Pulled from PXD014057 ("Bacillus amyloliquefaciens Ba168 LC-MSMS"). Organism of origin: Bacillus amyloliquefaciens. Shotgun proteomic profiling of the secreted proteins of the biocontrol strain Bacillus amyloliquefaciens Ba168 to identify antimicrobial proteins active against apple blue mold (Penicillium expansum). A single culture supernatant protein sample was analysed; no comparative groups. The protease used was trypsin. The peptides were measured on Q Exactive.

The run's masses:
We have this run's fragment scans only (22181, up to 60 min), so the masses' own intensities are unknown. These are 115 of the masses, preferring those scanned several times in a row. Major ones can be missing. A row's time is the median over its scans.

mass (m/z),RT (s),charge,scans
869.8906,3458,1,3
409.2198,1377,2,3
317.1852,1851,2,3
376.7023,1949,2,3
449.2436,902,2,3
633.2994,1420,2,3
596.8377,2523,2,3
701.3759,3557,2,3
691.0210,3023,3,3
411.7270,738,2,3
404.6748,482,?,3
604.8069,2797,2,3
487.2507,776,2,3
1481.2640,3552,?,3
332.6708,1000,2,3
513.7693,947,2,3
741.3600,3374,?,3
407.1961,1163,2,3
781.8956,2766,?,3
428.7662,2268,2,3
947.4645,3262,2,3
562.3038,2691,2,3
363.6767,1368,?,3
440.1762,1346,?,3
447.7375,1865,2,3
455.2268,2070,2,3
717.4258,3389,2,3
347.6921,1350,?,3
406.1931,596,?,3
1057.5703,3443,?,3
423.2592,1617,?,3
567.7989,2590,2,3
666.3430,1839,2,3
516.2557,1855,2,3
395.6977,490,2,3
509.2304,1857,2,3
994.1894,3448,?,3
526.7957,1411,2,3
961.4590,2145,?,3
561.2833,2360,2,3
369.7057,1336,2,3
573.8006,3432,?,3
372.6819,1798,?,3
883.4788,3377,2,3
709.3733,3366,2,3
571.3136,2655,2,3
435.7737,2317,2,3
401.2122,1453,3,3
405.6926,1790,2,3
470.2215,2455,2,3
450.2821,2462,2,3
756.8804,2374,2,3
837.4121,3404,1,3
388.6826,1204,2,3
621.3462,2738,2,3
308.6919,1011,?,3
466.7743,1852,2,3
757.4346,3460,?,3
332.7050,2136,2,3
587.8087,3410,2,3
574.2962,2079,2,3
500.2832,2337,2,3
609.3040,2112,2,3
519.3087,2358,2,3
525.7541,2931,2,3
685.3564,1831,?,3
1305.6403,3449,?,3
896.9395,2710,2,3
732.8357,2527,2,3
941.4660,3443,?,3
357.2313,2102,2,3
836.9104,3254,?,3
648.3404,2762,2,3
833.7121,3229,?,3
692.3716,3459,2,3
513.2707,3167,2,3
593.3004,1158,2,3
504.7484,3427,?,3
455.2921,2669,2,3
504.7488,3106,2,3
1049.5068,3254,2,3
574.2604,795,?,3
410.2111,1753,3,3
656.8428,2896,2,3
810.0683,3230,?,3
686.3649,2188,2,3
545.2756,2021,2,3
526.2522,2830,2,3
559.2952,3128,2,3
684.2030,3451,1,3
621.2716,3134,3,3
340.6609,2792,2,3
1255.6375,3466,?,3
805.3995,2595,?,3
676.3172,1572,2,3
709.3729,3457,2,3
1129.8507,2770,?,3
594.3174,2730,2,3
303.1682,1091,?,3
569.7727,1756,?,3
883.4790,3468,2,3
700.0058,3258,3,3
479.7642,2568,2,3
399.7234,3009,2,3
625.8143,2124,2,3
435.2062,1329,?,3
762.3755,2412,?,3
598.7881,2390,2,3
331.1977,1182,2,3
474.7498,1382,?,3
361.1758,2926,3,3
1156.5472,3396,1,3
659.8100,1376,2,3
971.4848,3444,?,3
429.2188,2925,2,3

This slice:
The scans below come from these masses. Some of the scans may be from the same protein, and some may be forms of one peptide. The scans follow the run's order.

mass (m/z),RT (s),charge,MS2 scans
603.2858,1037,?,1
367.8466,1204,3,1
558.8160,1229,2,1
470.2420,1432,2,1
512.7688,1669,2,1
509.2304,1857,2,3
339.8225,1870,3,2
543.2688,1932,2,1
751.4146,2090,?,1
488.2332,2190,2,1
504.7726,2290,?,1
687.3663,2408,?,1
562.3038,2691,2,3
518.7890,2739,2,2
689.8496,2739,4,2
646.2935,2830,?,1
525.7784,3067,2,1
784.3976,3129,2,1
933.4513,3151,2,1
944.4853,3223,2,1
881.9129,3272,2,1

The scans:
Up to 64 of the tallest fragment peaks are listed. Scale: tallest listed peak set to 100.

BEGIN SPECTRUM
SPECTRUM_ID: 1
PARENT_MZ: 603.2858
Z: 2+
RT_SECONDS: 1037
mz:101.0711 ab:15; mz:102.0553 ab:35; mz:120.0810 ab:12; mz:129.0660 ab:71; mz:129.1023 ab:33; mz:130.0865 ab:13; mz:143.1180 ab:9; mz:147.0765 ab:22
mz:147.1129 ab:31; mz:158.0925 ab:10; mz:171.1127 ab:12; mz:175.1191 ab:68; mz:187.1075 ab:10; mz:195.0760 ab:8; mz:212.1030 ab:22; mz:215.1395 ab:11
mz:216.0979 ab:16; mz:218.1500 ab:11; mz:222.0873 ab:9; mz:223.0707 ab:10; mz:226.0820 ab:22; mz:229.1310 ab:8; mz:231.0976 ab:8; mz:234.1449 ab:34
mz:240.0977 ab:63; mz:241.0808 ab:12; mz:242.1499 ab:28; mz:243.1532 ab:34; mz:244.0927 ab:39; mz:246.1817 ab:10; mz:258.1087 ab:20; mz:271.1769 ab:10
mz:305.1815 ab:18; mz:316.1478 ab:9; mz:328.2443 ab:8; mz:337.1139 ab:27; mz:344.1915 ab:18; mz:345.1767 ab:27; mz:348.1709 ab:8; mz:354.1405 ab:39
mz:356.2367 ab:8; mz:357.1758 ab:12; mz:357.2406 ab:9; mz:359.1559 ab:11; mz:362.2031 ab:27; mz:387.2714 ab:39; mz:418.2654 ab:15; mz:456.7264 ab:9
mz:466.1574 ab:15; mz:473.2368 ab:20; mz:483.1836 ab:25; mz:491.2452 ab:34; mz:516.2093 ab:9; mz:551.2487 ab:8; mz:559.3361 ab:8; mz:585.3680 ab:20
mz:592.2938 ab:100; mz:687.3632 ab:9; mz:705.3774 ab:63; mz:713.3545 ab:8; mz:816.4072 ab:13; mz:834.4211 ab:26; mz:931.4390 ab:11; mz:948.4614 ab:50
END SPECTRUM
Best candidate: EQNELTEQSK
ID confidence: confident, 99%
Fragment assignments: {"Imm-Q": 101.0711, "a1": 102.0553, "y1-H2O": 129.1023, "y1-NH3": 130.0865, "y1": 147.1129, "int. LT": 215.1395, "int. QS": 216.0979, "int. NE-H2O": 226.0820, "int. TE": 231.0976, "y2": 234.1449, "b2-H2O": 240.0977, "b2-NH3": 241.0808, "int. NE": 244.0927, "b2": 258.1087, "y3-H2O": 344.1915, "y3-NH3": 345.1767, "b3-H2O": 354.1405, "int. NEL": 357.1758, "int. TEQ": 359.1559, "y3": 362.2031, "y4-H2O": 473.2368, "b4-H2O": 483.1836, "y4": 491.2452, "y5": 592.2938, "y6-H2O": 687.3632, "y6": 705.3774, "y7-H2O": 816.4072, "y7": 834.4211, "y8-NH3": 931.4390, "y8": 948.4614}

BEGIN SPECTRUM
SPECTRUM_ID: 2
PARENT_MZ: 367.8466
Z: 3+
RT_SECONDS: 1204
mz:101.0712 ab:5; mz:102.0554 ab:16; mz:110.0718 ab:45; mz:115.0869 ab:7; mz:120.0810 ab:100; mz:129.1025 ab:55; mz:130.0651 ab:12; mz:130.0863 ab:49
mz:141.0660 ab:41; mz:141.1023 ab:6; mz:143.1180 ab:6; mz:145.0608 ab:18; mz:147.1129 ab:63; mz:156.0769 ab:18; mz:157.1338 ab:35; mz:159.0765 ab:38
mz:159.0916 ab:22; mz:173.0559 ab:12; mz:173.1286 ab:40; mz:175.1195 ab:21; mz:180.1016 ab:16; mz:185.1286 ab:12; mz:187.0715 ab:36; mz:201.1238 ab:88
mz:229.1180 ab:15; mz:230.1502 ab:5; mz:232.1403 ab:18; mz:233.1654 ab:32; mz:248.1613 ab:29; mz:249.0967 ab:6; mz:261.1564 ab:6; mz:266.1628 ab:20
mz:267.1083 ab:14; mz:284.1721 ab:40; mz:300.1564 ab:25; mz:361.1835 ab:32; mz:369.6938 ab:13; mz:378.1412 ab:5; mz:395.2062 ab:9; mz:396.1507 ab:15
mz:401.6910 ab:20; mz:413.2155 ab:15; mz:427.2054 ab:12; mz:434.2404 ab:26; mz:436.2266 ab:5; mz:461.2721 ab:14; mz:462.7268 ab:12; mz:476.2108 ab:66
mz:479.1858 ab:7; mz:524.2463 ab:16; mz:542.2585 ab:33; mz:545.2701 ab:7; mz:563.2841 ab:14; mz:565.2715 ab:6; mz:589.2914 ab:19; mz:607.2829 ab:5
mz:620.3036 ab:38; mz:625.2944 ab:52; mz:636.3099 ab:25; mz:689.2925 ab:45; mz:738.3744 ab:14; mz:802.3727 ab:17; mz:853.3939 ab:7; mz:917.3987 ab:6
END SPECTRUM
Best candidate: LADLM(+15.99)EEHK
ID confidence: confident, 99%
Fragment assignments: {"Imm-E": 102.0554, "Imm-H": 110.0718, "y1-H2O": 129.1025, "y1-NH3": 130.0863, "y1": 147.1129, "a2": 157.1338, "b2": 185.1286, "y2-H2O": 266.1628, "y2": 284.1721, "b3": 300.1564, "y6-CH4SO++": 369.6938, "int. EEH-H2O": 378.1412, "y3-H2O": 395.2062, "int. EEH": 396.1507, "y6++": 401.6910, "y3": 413.2155, "y4-H2O": 524.2463, "y4": 542.2585, "y5-CH4SO": 625.2944, "y5": 689.2925, "y6-CH4SO": 738.3744, "y6": 802.3727, "y7": 917.3987}

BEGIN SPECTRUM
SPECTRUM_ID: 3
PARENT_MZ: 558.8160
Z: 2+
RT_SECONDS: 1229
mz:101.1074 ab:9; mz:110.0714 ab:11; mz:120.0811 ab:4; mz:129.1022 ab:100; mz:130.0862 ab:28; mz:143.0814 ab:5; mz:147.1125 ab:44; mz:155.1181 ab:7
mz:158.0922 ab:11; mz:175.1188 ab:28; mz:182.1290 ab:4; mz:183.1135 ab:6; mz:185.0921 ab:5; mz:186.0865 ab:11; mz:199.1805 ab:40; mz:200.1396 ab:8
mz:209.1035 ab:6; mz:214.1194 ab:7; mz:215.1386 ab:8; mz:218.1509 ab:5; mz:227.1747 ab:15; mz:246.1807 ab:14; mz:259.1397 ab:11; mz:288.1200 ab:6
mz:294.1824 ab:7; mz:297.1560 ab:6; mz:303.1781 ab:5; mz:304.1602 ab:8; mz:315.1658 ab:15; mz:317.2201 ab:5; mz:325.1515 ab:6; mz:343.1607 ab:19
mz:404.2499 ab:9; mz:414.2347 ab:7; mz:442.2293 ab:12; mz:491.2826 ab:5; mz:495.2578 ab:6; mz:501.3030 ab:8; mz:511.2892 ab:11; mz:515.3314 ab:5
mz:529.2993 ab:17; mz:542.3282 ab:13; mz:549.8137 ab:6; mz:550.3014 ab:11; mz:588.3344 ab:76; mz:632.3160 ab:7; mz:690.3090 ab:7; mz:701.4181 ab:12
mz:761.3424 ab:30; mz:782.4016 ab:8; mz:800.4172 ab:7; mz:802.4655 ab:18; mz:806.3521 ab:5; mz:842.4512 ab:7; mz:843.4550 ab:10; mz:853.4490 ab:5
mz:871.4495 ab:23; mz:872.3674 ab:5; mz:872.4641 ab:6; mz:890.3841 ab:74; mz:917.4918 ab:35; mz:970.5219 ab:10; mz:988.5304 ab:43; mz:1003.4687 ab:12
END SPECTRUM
Best candidate: KADTLPSSAVK
ID confidence: confident, 99%
Fragment assignments: {"a1": 101.1074, "y1-H2O": 129.1022, "y1-NH3": 130.0862, "y1": 147.1125, "b2-H2O": 182.1290, "b2-NH3": 183.1135, "int. PS": 185.0921, "b2": 200.1396, "int. TL": 215.1386, "y2": 246.1807, "int. ADT": 288.1200, "b3-H2O": 297.1560, "b3": 315.1658, "y3": 317.2201, "int. PSSA": 343.1607, "y4": 404.2499, "int. PSSAV": 442.2293, "y5": 491.2826, "a5": 501.3030, "b5-H2O": 511.2892, "b5": 529.2993, "p-H2O++": 549.8137, "p-NH3++": 550.3014, "y6": 588.3344, "y7": 701.4181, "b8-H2O": 782.4016, "b8": 800.4172, "y8": 802.4655, "a9": 843.4550, "b9": 871.4495, "y9": 917.4918, "b10": 970.5219, "y10": 988.5304}

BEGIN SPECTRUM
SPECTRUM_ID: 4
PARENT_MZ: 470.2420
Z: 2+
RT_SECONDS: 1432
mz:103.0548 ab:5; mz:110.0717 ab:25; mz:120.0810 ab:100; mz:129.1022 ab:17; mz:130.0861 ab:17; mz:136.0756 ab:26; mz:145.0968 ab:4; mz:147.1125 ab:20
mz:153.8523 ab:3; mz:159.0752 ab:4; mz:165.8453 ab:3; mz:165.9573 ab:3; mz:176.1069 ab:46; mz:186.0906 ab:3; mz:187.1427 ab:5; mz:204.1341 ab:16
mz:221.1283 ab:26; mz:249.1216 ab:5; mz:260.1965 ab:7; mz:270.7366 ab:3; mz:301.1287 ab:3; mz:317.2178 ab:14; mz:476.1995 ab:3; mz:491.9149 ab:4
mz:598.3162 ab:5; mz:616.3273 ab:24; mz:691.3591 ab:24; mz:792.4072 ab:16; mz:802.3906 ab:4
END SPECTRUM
Best candidate: FTGSTEIGK
ID confidence: confident, 99%
Fragment assignments: {"Imm-F": 120.0810, "y1-H2O": 129.1022, "y1-NH3": 130.0861, "y1": 147.1125, "int. TG": 159.0752, "y2": 204.1341, "a2": 221.1283, "b2": 249.1216, "y3": 317.2178, "y6-H2O": 616.3273, "y7": 691.3591, "y8": 792.4072}

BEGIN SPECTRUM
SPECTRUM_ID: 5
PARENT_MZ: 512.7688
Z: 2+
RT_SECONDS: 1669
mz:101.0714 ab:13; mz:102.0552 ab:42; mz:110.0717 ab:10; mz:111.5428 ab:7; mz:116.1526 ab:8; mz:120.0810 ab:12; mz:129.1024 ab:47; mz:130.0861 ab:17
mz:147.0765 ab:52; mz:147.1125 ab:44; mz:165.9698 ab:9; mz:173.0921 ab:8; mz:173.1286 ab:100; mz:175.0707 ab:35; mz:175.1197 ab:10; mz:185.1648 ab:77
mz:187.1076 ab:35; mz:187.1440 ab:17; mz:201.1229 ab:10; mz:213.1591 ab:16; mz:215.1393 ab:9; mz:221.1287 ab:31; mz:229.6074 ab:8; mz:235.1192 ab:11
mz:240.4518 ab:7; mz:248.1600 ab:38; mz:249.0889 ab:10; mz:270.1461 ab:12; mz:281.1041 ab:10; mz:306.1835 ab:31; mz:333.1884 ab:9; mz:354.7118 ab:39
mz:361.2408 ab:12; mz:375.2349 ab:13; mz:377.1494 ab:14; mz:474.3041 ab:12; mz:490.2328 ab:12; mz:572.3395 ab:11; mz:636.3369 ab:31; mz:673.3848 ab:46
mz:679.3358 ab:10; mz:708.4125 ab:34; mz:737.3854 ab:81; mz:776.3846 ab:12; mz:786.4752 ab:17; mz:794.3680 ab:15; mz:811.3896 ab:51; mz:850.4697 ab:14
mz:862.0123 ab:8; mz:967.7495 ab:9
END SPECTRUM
Best candidate: SSLTM(+15.99)QITK
ID confidence: confident, 99%
Fragment assignments: {"Imm-Q": 101.0714, "y1-H2O": 129.1024, "y1-NH3": 130.0861, "a2": 147.0765, "y1": 147.1125, "b2": 175.0707, "y2": 248.1600, "b3-H2O": 270.1461, "y3": 361.2408, "int. TM(+15.99)Q": 377.1494, "int. LTM(+15.99)Q": 490.2328, "y5-CH4SO": 572.3395, "y5": 636.3369, "y6-CH4SO": 673.3848, "y6": 737.3854, "y7-CH4SO": 786.4752, "y7": 850.4697}

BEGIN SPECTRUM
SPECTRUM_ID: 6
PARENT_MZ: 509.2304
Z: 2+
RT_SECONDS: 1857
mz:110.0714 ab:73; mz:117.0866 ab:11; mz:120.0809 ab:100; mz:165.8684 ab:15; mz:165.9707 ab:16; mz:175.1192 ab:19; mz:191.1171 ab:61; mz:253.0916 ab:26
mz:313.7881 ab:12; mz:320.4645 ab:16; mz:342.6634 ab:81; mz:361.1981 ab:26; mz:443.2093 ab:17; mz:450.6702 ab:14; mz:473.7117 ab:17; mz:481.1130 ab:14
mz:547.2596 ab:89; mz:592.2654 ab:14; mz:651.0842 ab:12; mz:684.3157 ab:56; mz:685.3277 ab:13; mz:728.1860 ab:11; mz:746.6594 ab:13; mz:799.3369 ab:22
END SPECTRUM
Best candidate: AFDHGEWR
ID confidence: confident, 99%
Fragment assignments: {"Imm-H": 110.0714, "Imm-F": 120.0809, "y1": 175.1192, "a2": 191.1171, "int. DH": 253.0916, "y5++": 342.6634, "y2": 361.1981, "y7++": 473.7117, "y4": 547.2596, "y5": 684.3157, "y6": 799.3369}

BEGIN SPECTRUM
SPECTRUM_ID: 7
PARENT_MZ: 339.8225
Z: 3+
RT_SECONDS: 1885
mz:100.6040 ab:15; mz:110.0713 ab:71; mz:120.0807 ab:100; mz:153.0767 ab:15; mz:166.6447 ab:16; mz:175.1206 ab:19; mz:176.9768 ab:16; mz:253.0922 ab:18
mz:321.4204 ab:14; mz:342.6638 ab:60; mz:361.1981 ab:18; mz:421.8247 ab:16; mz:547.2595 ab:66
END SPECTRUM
Same neutral mass as scan 6, in a different charge state and at about the same time. The peaks in common include scan 6's y1, y2, y4 and y5++.
Best candidate: AFDHGEWR
ID confidence: confident, 99%
Fragment assignments: {"Imm-H": 110.0713, "Imm-F": 120.0807, "y1": 175.1206, "int. DH": 253.0922, "y5++": 342.6638, "y2": 361.1981, "y4": 547.2595}

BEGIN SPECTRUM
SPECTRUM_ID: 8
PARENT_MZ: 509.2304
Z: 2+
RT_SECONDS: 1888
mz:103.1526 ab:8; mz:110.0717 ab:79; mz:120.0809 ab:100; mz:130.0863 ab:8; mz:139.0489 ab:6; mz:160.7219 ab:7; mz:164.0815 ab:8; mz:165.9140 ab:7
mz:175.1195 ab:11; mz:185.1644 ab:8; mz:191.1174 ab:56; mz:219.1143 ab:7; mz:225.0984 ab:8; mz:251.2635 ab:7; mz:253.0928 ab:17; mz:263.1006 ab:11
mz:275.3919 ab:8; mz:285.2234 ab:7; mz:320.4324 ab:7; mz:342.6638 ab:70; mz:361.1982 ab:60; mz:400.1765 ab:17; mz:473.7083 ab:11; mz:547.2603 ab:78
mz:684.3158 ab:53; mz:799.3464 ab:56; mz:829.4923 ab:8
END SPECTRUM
Same precursor as scan 6. Shared peaks include that scan's y1, y2, y4, y5, y5++, y6 and y7++.
Best candidate: AFDHGEWR
ID confidence: confident, 99%
Fragment assignments: {"Imm-H": 110.0717, "Imm-F": 120.0809, "y1": 175.1195, "a2": 191.1174, "b2": 219.1143, "int. DH-CO": 225.0984, "int. DH": 253.0928, "int. FD": 263.1006, "y5++": 342.6638, "y2": 361.1982, "y6++": 400.1765, "y7++": 473.7083, "y4": 547.2603, "y5": 684.3158, "y6": 799.3464}

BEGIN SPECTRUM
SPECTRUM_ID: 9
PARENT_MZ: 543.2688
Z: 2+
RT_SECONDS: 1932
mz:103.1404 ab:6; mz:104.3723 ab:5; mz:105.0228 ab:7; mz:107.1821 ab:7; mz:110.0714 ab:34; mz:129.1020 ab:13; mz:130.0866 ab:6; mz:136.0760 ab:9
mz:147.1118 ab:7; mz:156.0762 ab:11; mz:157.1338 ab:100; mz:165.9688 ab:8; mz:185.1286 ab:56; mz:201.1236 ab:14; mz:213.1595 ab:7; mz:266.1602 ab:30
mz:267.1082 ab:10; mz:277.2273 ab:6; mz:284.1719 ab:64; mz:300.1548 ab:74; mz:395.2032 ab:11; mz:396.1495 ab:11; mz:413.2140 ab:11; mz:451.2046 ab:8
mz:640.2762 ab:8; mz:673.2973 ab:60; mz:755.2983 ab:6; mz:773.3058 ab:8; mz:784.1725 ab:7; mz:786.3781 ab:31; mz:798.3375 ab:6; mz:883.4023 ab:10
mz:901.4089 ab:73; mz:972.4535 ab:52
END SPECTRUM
Relative to scan 2, the neutral mass is about 15.99 Da lighter. The peaks in common include scan 2's b2, b3, y1, y2 and y3. Shifted by that mass: scan 2's y5 to 673.2973, y6 to 786.3781, y7 to 901.4089.
Best candidate: LADLMEEHK
ID confidence: confident, 99%
Fragment assignments: {"Imm-H": 110.0714, "y1-H2O": 129.1020, "y1-NH3": 130.0866, "y1": 147.1118, "a2": 157.1338, "b2": 185.1286, "y2-H2O": 266.1602, "int. EH": 267.1082, "y2": 284.1719, "b3": 300.1548, "y3-H2O": 395.2032, "int. EEH": 396.1495, "y3": 413.2140, "y7++": 451.2046, "y5": 673.2973, "y6": 786.3781, "y7-H2O": 883.4023, "y7": 901.4089, "y8": 972.4535}

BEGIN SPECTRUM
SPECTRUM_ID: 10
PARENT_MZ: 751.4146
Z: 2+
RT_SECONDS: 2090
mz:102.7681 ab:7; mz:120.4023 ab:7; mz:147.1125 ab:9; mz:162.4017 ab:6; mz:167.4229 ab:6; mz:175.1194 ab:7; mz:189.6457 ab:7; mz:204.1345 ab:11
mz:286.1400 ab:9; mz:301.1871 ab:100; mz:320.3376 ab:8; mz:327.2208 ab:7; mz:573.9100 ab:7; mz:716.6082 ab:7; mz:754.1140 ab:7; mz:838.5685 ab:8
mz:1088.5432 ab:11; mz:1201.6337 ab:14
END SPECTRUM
Best candidate: KGQSVTITSDAIPGK
ID confidence: fairly confident, 90%
Fragment assignments: {"y1": 147.1125, "y2": 204.1345, "y3": 301.1871, "b11": 1088.5432, "b12": 1201.6337}

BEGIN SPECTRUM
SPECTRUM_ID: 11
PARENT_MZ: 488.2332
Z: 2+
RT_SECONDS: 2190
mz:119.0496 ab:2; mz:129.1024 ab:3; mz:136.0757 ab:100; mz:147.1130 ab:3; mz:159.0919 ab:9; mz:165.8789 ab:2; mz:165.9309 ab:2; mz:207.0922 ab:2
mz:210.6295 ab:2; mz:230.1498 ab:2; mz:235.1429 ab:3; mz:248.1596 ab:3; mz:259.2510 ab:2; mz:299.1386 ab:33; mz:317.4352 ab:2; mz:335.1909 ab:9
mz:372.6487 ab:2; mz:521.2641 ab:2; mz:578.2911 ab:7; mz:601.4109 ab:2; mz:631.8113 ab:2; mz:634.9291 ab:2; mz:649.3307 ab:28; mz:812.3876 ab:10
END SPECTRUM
Best candidate: YYAGWSTK
ID confidence: confident, 99%
Fragment assignments: {"y1-H2O": 129.1024, "Imm-Y": 136.0757, "y1": 147.1130, "Imm-W": 159.0919, "y2-H2O": 230.1498, "y2": 248.1596, "a2": 299.1386, "y3": 335.1909, "y4": 521.2641, "y5": 578.2911, "y6": 649.3307, "y7": 812.3876}

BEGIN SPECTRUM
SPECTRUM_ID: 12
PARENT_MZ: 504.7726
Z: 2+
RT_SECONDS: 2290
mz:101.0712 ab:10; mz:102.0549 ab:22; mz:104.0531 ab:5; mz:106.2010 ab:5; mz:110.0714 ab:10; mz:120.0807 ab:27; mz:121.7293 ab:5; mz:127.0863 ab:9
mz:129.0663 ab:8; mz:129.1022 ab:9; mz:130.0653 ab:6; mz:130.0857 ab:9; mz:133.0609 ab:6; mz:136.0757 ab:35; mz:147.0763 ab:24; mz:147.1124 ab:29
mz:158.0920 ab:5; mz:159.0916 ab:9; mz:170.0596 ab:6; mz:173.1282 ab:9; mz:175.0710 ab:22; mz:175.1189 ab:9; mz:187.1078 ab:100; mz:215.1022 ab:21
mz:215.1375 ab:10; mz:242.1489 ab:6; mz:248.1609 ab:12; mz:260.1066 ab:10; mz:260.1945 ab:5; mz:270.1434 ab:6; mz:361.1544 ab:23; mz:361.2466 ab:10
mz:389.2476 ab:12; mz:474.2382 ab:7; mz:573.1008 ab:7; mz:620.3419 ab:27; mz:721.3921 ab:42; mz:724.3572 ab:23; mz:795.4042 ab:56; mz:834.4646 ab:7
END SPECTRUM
Against scan 5, this peptide measures about 15.99 Da lighter. The peaks in common include that scan's b2, y1, y2 and y3. Shifted by that mass: scan 5's y5 to 620.3419, y6 to 721.3921, y7 to 834.4646.
Best candidate: SSLTMQITK
ID confidence: confident, 99%
Fragment assignments: {"Imm-Q": 101.0712, "Imm-M": 104.0531, "y1-H2O": 129.1022, "y1-NH3": 130.0857, "a2": 147.0763, "y1": 147.1124, "b2": 175.0710, "y2": 248.1609, "b3-H2O": 270.1434, "int. TMQ": 361.1544, "y3": 361.2466, "int. LTMQ": 474.2382, "y5": 620.3419, "y6": 721.3921, "y7": 834.4646}

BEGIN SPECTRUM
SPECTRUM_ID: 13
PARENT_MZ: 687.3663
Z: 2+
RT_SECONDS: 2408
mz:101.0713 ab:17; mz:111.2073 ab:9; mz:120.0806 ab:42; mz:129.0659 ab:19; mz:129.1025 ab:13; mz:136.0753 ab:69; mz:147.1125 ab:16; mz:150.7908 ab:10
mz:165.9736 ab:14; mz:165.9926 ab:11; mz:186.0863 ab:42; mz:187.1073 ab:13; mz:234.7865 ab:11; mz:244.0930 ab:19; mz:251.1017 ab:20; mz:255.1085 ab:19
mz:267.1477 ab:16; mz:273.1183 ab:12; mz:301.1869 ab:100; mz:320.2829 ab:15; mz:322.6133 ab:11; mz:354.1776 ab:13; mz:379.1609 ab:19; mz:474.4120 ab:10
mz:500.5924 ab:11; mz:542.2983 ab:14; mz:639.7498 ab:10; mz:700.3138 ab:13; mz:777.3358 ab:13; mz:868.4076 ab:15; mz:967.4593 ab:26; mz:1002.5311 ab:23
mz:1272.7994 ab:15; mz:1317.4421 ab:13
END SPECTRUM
Best candidate: GQSVTITSDAIPGK
ID confidence: leaning, 80%
Also possible: another sequence or form [doubtful, 20%]
Fragment assignments: {"Imm-Q": 101.0713, "y1-H2O": 129.1025, "y1": 147.1125, "b2": 186.0863, "y2-NH3": 187.1073, "b3-H2O": 255.1085, "b3": 273.1183, "y3": 301.1869, "b4-H2O": 354.1776, "y11-H2O++": 542.2983, "y10": 1002.5311}

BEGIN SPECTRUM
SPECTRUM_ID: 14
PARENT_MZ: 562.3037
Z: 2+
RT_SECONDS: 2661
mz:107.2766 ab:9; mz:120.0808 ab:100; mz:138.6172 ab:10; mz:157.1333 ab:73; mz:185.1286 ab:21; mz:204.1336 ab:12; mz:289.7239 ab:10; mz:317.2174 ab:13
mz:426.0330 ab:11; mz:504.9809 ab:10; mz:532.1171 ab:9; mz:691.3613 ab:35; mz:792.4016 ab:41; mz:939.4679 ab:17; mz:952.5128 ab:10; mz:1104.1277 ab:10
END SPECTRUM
Relative to scan 4, the neutral mass is about 184.12 Da heavier. The peaks in common include that scan's y2, y3, y7 and y8.
Best candidate: LAFTGSTEIGK
ID confidence: confident, 99%
Fragment assignments: {"Imm-F": 120.0808, "a2": 157.1333, "b2": 185.1286, "y2": 204.1336, "y3": 317.2174, "y7": 691.3613, "y8": 792.4016, "y9": 939.4679}

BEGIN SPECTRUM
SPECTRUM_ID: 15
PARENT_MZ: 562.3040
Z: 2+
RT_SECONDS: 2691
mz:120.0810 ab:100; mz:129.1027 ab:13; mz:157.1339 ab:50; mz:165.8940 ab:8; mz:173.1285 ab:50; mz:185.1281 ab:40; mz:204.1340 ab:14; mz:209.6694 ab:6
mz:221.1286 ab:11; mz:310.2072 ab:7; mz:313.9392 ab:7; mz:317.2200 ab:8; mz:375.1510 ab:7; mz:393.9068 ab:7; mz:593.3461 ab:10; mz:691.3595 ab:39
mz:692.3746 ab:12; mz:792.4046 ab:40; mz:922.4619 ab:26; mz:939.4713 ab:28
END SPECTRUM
The same precursor as scan 14. The peaks in common include that scan's b2, y2, y3, y7, y8 and y9.
Best candidate: LAFTGSTEIGK
ID confidence: confident, 99%
Fragment assignments: {"Imm-F": 120.0810, "y1-H2O": 129.1027, "a2": 157.1339, "b2": 185.1281, "y2": 204.1340, "y3": 317.2200, "int. GSTE": 375.1510, "y7": 691.3595, "y8": 792.4046, "y9-NH3": 922.4619, "y9": 939.4713}

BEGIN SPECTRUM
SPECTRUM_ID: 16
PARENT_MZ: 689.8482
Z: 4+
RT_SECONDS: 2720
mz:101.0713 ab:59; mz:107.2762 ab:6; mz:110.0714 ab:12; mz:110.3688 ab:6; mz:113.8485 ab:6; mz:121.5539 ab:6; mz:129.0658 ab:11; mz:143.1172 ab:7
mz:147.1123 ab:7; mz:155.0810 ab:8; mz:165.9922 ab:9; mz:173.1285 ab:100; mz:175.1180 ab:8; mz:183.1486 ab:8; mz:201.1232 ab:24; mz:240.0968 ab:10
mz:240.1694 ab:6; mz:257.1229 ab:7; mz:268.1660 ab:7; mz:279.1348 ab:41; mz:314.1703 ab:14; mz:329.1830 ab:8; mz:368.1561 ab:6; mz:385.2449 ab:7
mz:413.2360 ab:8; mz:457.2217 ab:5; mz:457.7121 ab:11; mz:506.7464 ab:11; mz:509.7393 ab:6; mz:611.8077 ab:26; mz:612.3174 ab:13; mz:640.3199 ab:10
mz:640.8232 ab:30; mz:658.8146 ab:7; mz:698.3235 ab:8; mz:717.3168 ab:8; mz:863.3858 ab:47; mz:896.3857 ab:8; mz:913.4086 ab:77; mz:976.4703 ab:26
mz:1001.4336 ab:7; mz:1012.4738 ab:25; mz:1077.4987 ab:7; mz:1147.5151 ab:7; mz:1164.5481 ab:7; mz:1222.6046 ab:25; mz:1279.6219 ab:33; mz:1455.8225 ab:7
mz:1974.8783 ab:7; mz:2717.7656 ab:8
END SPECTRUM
Best candidate: SLQQGAGLHQDTQIGPLVSQEQHER
ID confidence: fairly confident, 90%
Fragment assignments: {"Imm-Q": 101.0713, "Imm-H": 110.0714, "int. GA": 129.0658, "int. GP": 155.0810, "a2": 173.1285, "y1": 175.1180, "b2": 201.1232, "int. QQ": 257.1229, "int. IGP": 268.1660, "b3": 329.1830, "y8++": 506.7464, "y10++": 611.8077, "y11++": 640.3199, "y5": 698.3235, "y7-NH3": 896.3857, "y7": 913.4086, "y8": 1012.4738, "y10": 1222.6046, "y11": 1279.6219}

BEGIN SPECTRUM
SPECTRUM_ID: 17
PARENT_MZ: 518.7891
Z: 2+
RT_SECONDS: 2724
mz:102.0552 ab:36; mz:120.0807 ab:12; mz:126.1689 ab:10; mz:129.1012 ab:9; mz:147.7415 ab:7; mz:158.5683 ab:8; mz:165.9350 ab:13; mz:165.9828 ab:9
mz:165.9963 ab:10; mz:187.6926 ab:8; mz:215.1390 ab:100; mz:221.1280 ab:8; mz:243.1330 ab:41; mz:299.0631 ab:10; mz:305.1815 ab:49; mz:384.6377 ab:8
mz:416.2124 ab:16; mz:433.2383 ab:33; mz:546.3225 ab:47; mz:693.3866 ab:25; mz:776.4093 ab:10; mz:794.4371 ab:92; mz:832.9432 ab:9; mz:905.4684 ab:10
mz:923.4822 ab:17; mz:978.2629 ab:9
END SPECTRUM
Best candidate: LETFLQGTK
ID confidence: confident, 99%
Fragment assignments: {"Imm-E": 102.0552, "Imm-F": 120.0807, "y1-H2O": 129.1012, "a2": 215.1390, "b2": 243.1330, "y3": 305.1815, "y4-NH3": 416.2124, "y4": 433.2383, "y5": 546.3225, "y6": 693.3866, "y7": 794.4371, "y8-H2O": 905.4684, "y8": 923.4822}

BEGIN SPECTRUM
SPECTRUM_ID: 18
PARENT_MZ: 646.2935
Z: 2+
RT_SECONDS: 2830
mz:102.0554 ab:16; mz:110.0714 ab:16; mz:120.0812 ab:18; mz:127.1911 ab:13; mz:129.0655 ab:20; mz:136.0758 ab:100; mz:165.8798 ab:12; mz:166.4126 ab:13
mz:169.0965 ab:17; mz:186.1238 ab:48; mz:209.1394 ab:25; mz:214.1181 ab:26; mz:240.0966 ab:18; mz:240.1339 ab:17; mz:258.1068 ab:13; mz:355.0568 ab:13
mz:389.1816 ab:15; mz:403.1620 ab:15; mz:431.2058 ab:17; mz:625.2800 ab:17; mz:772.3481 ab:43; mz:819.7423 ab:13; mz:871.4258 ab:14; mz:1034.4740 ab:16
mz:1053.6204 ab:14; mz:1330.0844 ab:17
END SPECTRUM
Best candidate: EQYVFYEADK
ID confidence: fairly confident, 85%
Also possible: another sequence or form [doubtful, 15%]
Fragment assignments: {"a1": 102.0554, "Imm-F": 120.0812, "Imm-Y": 136.0758, "b2-H2O": 240.0966, "b2": 258.1068, "b3-H2O": 403.1620, "y5": 625.2800, "y6": 772.3481, "y7": 871.4258, "y8": 1034.4740}

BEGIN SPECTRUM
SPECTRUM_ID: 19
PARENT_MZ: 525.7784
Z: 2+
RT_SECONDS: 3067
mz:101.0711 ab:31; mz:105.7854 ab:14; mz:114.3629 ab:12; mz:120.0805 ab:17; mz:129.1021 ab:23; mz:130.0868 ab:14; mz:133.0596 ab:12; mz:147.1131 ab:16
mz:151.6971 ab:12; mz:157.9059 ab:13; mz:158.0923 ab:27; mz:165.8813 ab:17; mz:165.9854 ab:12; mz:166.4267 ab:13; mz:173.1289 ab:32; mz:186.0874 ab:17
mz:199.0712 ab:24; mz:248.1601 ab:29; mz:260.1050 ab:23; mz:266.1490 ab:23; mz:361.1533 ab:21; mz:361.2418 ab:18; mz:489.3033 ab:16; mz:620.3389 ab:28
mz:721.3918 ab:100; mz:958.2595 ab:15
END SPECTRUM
Relative to scan 12, this peptide measures about 42.01 Da heavier. The peaks in common include scan 12's y1, y2, y3, y5 and y6.
Best candidate: (+42.01)-SSLTMQITK
ID confidence: confident, 99%
Fragment assignments: {"Imm-Q": 101.0711, "y1-H2O": 129.1021, "y1-NH3": 130.0868, "y1": 147.1131, "b2-H2O": 199.0712, "y2": 248.1601, "int. MQ": 260.1050, "int. TMQ": 361.1533, "y3": 361.2418, "y4": 489.3033, "y5": 620.3389, "y6": 721.3918}

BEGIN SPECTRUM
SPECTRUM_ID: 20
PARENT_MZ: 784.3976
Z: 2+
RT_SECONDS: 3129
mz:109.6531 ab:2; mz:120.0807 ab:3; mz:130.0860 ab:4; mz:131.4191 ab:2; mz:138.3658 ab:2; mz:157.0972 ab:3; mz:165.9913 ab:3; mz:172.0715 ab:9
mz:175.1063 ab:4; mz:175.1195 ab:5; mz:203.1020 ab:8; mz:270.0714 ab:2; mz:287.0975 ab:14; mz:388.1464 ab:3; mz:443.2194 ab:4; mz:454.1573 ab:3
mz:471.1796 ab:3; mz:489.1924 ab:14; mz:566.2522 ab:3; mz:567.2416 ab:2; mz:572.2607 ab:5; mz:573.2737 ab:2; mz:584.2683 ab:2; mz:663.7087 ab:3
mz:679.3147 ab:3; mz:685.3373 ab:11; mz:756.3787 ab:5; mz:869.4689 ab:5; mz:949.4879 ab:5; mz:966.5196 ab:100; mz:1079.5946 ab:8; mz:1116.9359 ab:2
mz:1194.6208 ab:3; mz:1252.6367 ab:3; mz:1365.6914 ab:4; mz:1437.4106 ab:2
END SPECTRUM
Best candidate: TTNGDIPLAIEHMR
ID confidence: confident, 99%
Fragment assignments: {"int. NG": 172.0715, "a2": 175.1063, "y1": 175.1195, "b2": 203.1020, "int. NGD": 287.0975, "int. TNGD": 388.1464, "y3": 443.2194, "b5-H2O": 471.1796, "b5": 489.1924, "y4": 572.2607, "b6-H2O": 584.2683, "y5": 685.3373, "y6": 756.3787, "y7": 869.4689, "y8-NH3": 949.4879, "y8": 966.5196, "y9": 1079.5946, "y10": 1194.6208, "y12": 1365.6914}

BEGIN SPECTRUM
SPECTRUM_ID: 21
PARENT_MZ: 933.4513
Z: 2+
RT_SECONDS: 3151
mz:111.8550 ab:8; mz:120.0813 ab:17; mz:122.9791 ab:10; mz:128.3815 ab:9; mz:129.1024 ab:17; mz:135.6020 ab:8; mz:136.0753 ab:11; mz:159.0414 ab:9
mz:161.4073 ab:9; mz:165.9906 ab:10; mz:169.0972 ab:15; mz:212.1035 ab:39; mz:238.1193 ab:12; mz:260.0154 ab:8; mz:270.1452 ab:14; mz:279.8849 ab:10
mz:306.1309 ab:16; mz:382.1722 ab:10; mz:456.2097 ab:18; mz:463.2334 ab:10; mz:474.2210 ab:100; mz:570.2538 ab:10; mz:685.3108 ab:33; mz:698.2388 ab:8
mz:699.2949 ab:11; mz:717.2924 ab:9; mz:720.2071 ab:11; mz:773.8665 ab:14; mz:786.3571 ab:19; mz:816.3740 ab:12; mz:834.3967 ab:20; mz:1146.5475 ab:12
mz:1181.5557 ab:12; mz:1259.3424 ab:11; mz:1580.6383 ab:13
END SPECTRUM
Best candidate: FVPSASGSTFVTPNPATGE
ID confidence: fairly confident, 90%
Fragment assignments: {"Imm-F": 120.0813, "int. PA": 169.0972, "int. PN": 212.1035, "int. PAT": 270.1452, "y3": 306.1309, "y5-H2O": 456.2097, "y5": 474.2210, "y6-H2O": 570.2538, "y7": 685.3108, "y8": 786.3571, "b9-H2O": 816.3740, "b9": 834.3967}

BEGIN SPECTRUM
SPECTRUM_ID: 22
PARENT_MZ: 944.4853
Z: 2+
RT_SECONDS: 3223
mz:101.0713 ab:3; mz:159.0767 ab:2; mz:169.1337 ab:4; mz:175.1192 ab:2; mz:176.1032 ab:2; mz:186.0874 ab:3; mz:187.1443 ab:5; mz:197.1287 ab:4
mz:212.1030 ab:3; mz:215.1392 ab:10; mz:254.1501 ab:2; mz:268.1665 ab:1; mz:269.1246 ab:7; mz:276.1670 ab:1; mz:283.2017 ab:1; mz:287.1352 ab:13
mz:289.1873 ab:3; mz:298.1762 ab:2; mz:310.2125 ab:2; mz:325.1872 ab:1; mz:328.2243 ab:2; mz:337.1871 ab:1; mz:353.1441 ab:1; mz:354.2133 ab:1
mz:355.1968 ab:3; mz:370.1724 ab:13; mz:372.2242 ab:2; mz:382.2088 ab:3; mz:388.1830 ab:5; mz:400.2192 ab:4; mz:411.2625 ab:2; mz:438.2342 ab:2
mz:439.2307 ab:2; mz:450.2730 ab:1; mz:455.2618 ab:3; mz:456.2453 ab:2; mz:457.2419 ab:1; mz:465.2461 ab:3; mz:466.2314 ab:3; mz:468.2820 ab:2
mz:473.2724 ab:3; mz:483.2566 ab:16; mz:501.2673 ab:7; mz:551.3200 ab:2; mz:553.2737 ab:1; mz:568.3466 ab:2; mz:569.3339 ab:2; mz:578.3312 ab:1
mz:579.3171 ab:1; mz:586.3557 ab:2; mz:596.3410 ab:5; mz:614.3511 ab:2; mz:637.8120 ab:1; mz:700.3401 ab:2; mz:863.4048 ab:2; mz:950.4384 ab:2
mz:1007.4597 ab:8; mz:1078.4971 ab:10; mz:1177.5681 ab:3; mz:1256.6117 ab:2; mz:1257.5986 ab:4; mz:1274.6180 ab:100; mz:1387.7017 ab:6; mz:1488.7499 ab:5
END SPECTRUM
Best candidate: ITGQTIPVAGSYFNYTR
ID confidence: confident, 99%
Fragment assignments: {"Imm-Q": 101.0713, "int. TG": 159.0767, "y1": 175.1192, "int. GQ": 186.0874, "a2": 187.1443, "b2-H2O": 197.1287, "b2": 215.1392, "b3-H2O": 254.1501, "int. PVA": 268.1665, "int. TGQ-H2O": 269.1246, "y2": 276.1670, "int. TGQ": 287.1352, "int. IPV": 310.2125, "int. PVAG": 325.1872, "a4": 372.2242, "b4-H2O": 382.2088, "int. TGQT": 388.1830, "b4": 400.2192, "int. TIPV": 411.2625, "y3": 439.2307, "a5": 473.2724, "b5-H2O": 483.2566, "b5": 501.2673, "y4": 553.2737, "a6": 586.3557, "b6-H2O": 596.3410, "b6": 614.3511, "y11++": 637.8120, "y5": 700.3401, "y6": 863.4048, "y7": 950.4384, "y8": 1007.4597, "y9": 1078.4971, "y10": 1177.5681, "y11-H2O": 1256.6117, "y11-NH3": 1257.5986, "y11": 1274.6180, "y12": 1387.7017, "y13": 1488.7499}

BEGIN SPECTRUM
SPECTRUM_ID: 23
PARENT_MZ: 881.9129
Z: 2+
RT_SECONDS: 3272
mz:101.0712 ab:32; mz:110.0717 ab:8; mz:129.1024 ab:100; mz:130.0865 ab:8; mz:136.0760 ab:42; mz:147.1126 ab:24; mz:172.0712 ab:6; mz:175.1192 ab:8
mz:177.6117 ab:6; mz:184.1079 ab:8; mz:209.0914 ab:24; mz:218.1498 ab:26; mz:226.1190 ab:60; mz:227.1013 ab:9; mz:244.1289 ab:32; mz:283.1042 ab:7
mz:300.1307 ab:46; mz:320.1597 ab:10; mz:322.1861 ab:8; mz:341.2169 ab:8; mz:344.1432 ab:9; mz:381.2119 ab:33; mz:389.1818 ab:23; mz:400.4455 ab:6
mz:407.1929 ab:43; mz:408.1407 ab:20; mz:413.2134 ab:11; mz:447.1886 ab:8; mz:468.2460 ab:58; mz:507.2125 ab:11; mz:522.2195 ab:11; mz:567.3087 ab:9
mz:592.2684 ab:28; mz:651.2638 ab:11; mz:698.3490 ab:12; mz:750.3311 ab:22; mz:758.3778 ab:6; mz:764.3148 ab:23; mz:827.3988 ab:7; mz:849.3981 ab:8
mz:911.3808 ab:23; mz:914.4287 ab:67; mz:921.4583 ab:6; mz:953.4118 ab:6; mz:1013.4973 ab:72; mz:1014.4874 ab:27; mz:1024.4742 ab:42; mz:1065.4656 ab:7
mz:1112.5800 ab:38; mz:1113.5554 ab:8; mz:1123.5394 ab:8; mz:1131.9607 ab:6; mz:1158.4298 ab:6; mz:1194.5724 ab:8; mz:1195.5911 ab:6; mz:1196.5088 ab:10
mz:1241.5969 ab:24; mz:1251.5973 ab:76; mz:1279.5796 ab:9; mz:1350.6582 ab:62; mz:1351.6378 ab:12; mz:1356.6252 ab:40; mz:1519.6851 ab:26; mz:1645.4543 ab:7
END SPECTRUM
Best candidate: DKYDEVVSEMVSYAK
ID confidence: confident, 99%
Fragment assignments: {"y1-H2O": 129.1024, "y1-NH3": 130.0865, "Imm-Y": 136.0760, "y1": 147.1126, "y2": 218.1498, "b2-H2O": 226.1190, "b2-NH3": 227.1013, "b2": 244.1289, "int. DEV": 344.1432, "y3": 381.2119, "b3-H2O": 389.1818, "b3": 407.1929, "int. YDE": 408.1407, "int. VSEM": 447.1886, "y4": 468.2460, "b4": 522.2195, "y5": 567.3087, "b5": 651.2638, "y6": 698.3490, "b6": 750.3311, "y7": 827.3988, "b7": 849.3981, "y8": 914.4287, "y9": 1013.4973, "b9": 1065.4656, "y10": 1112.5800, "b10": 1196.5088, "y11": 1241.5969, "y12": 1356.6252, "y13": 1519.6851}

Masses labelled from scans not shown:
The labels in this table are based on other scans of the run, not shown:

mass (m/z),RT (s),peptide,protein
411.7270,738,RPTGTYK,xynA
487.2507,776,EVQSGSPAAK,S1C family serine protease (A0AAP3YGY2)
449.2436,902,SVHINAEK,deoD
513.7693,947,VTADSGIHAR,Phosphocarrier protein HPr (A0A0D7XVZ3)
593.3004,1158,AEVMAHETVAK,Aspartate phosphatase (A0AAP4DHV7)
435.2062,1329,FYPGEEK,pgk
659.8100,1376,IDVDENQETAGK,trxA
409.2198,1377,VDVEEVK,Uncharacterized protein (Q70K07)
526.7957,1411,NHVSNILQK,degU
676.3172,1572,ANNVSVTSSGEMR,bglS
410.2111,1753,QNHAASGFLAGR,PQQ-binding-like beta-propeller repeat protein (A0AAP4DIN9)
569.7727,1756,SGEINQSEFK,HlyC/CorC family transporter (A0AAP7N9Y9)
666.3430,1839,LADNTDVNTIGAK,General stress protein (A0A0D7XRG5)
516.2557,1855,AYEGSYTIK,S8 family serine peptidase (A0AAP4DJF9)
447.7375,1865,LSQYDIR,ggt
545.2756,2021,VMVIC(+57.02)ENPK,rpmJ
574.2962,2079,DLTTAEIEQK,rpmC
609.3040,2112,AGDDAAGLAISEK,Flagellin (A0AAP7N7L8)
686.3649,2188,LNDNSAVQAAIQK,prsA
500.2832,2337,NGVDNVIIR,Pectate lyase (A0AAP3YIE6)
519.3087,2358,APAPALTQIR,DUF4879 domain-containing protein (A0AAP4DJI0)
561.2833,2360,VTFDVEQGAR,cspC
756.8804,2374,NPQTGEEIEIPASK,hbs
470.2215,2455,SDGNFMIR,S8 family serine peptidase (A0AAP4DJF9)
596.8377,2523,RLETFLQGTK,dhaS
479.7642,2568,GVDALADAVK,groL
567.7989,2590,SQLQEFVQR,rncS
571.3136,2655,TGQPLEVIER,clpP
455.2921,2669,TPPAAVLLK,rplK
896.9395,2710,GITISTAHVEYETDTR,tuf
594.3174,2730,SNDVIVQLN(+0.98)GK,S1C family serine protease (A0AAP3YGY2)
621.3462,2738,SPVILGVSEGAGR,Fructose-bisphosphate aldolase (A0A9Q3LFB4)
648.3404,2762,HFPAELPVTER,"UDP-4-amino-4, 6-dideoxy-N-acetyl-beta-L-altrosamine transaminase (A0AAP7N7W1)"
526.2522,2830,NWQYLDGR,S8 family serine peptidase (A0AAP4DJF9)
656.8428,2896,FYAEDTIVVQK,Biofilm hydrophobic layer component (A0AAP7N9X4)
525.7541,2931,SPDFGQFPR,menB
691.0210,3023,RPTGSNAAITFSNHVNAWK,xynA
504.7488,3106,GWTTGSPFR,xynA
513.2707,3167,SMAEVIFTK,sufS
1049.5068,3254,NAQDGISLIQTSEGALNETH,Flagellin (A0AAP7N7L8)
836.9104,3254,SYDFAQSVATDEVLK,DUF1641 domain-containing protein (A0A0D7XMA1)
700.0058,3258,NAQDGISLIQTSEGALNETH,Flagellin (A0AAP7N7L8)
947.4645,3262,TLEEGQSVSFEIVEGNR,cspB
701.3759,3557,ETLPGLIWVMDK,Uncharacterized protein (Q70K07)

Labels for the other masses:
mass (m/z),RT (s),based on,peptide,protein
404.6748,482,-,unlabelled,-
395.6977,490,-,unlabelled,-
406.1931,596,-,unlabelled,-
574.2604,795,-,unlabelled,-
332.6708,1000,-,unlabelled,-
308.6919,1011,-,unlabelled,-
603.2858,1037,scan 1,EQNELTEQSK,Efflux RND transporter periplasmic adaptor subunit (A0AAP3YEL0)
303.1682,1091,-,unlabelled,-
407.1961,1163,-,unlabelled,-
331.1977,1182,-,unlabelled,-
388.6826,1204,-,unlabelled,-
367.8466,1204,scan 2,LADLM(+15.99)EEHK,dhaS
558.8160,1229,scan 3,KADTLPSSAVK,Efflux RND transporter periplasmic adaptor subunit (A0AAP3YEL0)
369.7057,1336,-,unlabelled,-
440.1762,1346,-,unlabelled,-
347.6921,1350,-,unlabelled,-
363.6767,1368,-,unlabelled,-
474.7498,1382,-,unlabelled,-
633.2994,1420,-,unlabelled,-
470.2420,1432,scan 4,FTGSTEIGK,dhaS
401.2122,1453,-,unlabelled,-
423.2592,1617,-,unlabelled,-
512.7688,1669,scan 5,SSLTM(+15.99)QITK,dhaS
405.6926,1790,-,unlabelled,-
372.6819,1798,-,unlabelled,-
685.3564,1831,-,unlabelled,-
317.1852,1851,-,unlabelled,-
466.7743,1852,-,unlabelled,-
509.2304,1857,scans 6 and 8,AFDHGEWR,dhaS
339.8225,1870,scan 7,AFDHGEWR,dhaS
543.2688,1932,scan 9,LADLMEEHK,dhaS
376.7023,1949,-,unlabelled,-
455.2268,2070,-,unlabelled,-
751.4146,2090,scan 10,KGQSVTITSDAIPGK,Efflux RND transporter periplasmic adaptor subunit (A0AAP3YEL0)
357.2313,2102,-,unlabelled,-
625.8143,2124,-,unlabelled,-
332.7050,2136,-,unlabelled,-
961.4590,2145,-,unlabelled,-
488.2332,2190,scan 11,YYAGWSTK,dhaS
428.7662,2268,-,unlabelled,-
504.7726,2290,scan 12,SSLTMQITK,dhaS
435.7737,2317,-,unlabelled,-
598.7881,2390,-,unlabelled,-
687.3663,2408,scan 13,GQSVTITSDAIPGK (uncertain),"Efflux RND transporter periplasmic adaptor subunit (A0AAP3YEL0), if the peptide is right"
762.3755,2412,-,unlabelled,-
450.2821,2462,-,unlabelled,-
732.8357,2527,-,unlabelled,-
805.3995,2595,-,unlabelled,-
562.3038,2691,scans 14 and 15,LAFTGSTEIGK,dhaS
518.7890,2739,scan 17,LETFLQGTK,dhaS
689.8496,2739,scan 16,SLQQGAGLHQDTQIGPLVSQEQHER,dhaS
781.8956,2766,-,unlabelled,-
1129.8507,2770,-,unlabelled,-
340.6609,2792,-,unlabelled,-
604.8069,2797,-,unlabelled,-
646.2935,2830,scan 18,EQYVFYEADK,Efflux RND transporter periplasmic adaptor subunit (A0AAP3YEL0)
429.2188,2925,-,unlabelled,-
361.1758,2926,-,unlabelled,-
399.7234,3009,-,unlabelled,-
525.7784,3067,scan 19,(+42.01)-SSLTMQITK,dhaS
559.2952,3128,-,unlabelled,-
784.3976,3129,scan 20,TTNGDIPLAIEHMR,dhaS
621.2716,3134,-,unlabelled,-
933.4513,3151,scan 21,FVPSASGSTFVTPNPATGE,a variant or close relative of dhaS
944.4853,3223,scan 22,ITGQTIPVAGSYFNYTR,dhaS
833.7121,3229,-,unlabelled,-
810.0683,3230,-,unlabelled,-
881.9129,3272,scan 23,DKYDEVVSEMVSYAK,dhaS
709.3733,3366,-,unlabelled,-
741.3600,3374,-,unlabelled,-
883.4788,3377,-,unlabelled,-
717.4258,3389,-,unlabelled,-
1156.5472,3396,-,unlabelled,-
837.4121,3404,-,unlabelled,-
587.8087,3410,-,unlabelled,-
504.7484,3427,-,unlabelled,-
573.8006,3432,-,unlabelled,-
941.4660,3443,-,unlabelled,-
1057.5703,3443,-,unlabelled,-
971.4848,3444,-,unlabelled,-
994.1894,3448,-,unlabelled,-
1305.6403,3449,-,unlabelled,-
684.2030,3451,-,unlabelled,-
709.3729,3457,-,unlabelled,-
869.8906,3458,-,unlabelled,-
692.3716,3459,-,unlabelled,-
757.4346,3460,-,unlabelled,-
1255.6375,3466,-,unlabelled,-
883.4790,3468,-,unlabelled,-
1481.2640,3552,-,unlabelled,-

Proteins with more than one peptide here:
- Scans 1, 3, 10 and 18: 4 peptides of Efflux RND transporter periplasmic adaptor subunit (PV946_09270, A0AAP3YEL0). These scans cover residues 62-71, 104-113, 235-249 and 309-319 of its 378 residues. Scan 13 may belong here too.
- Scans 2, 4, 5, 6, 7, 8, 9, 11, 12, 14, 15, 16, 17, 19, 20, 21, 22 and 23: 12 peptides of Aldehyde dehydrogenase (dhaS, A2RH33) or of its close relatives.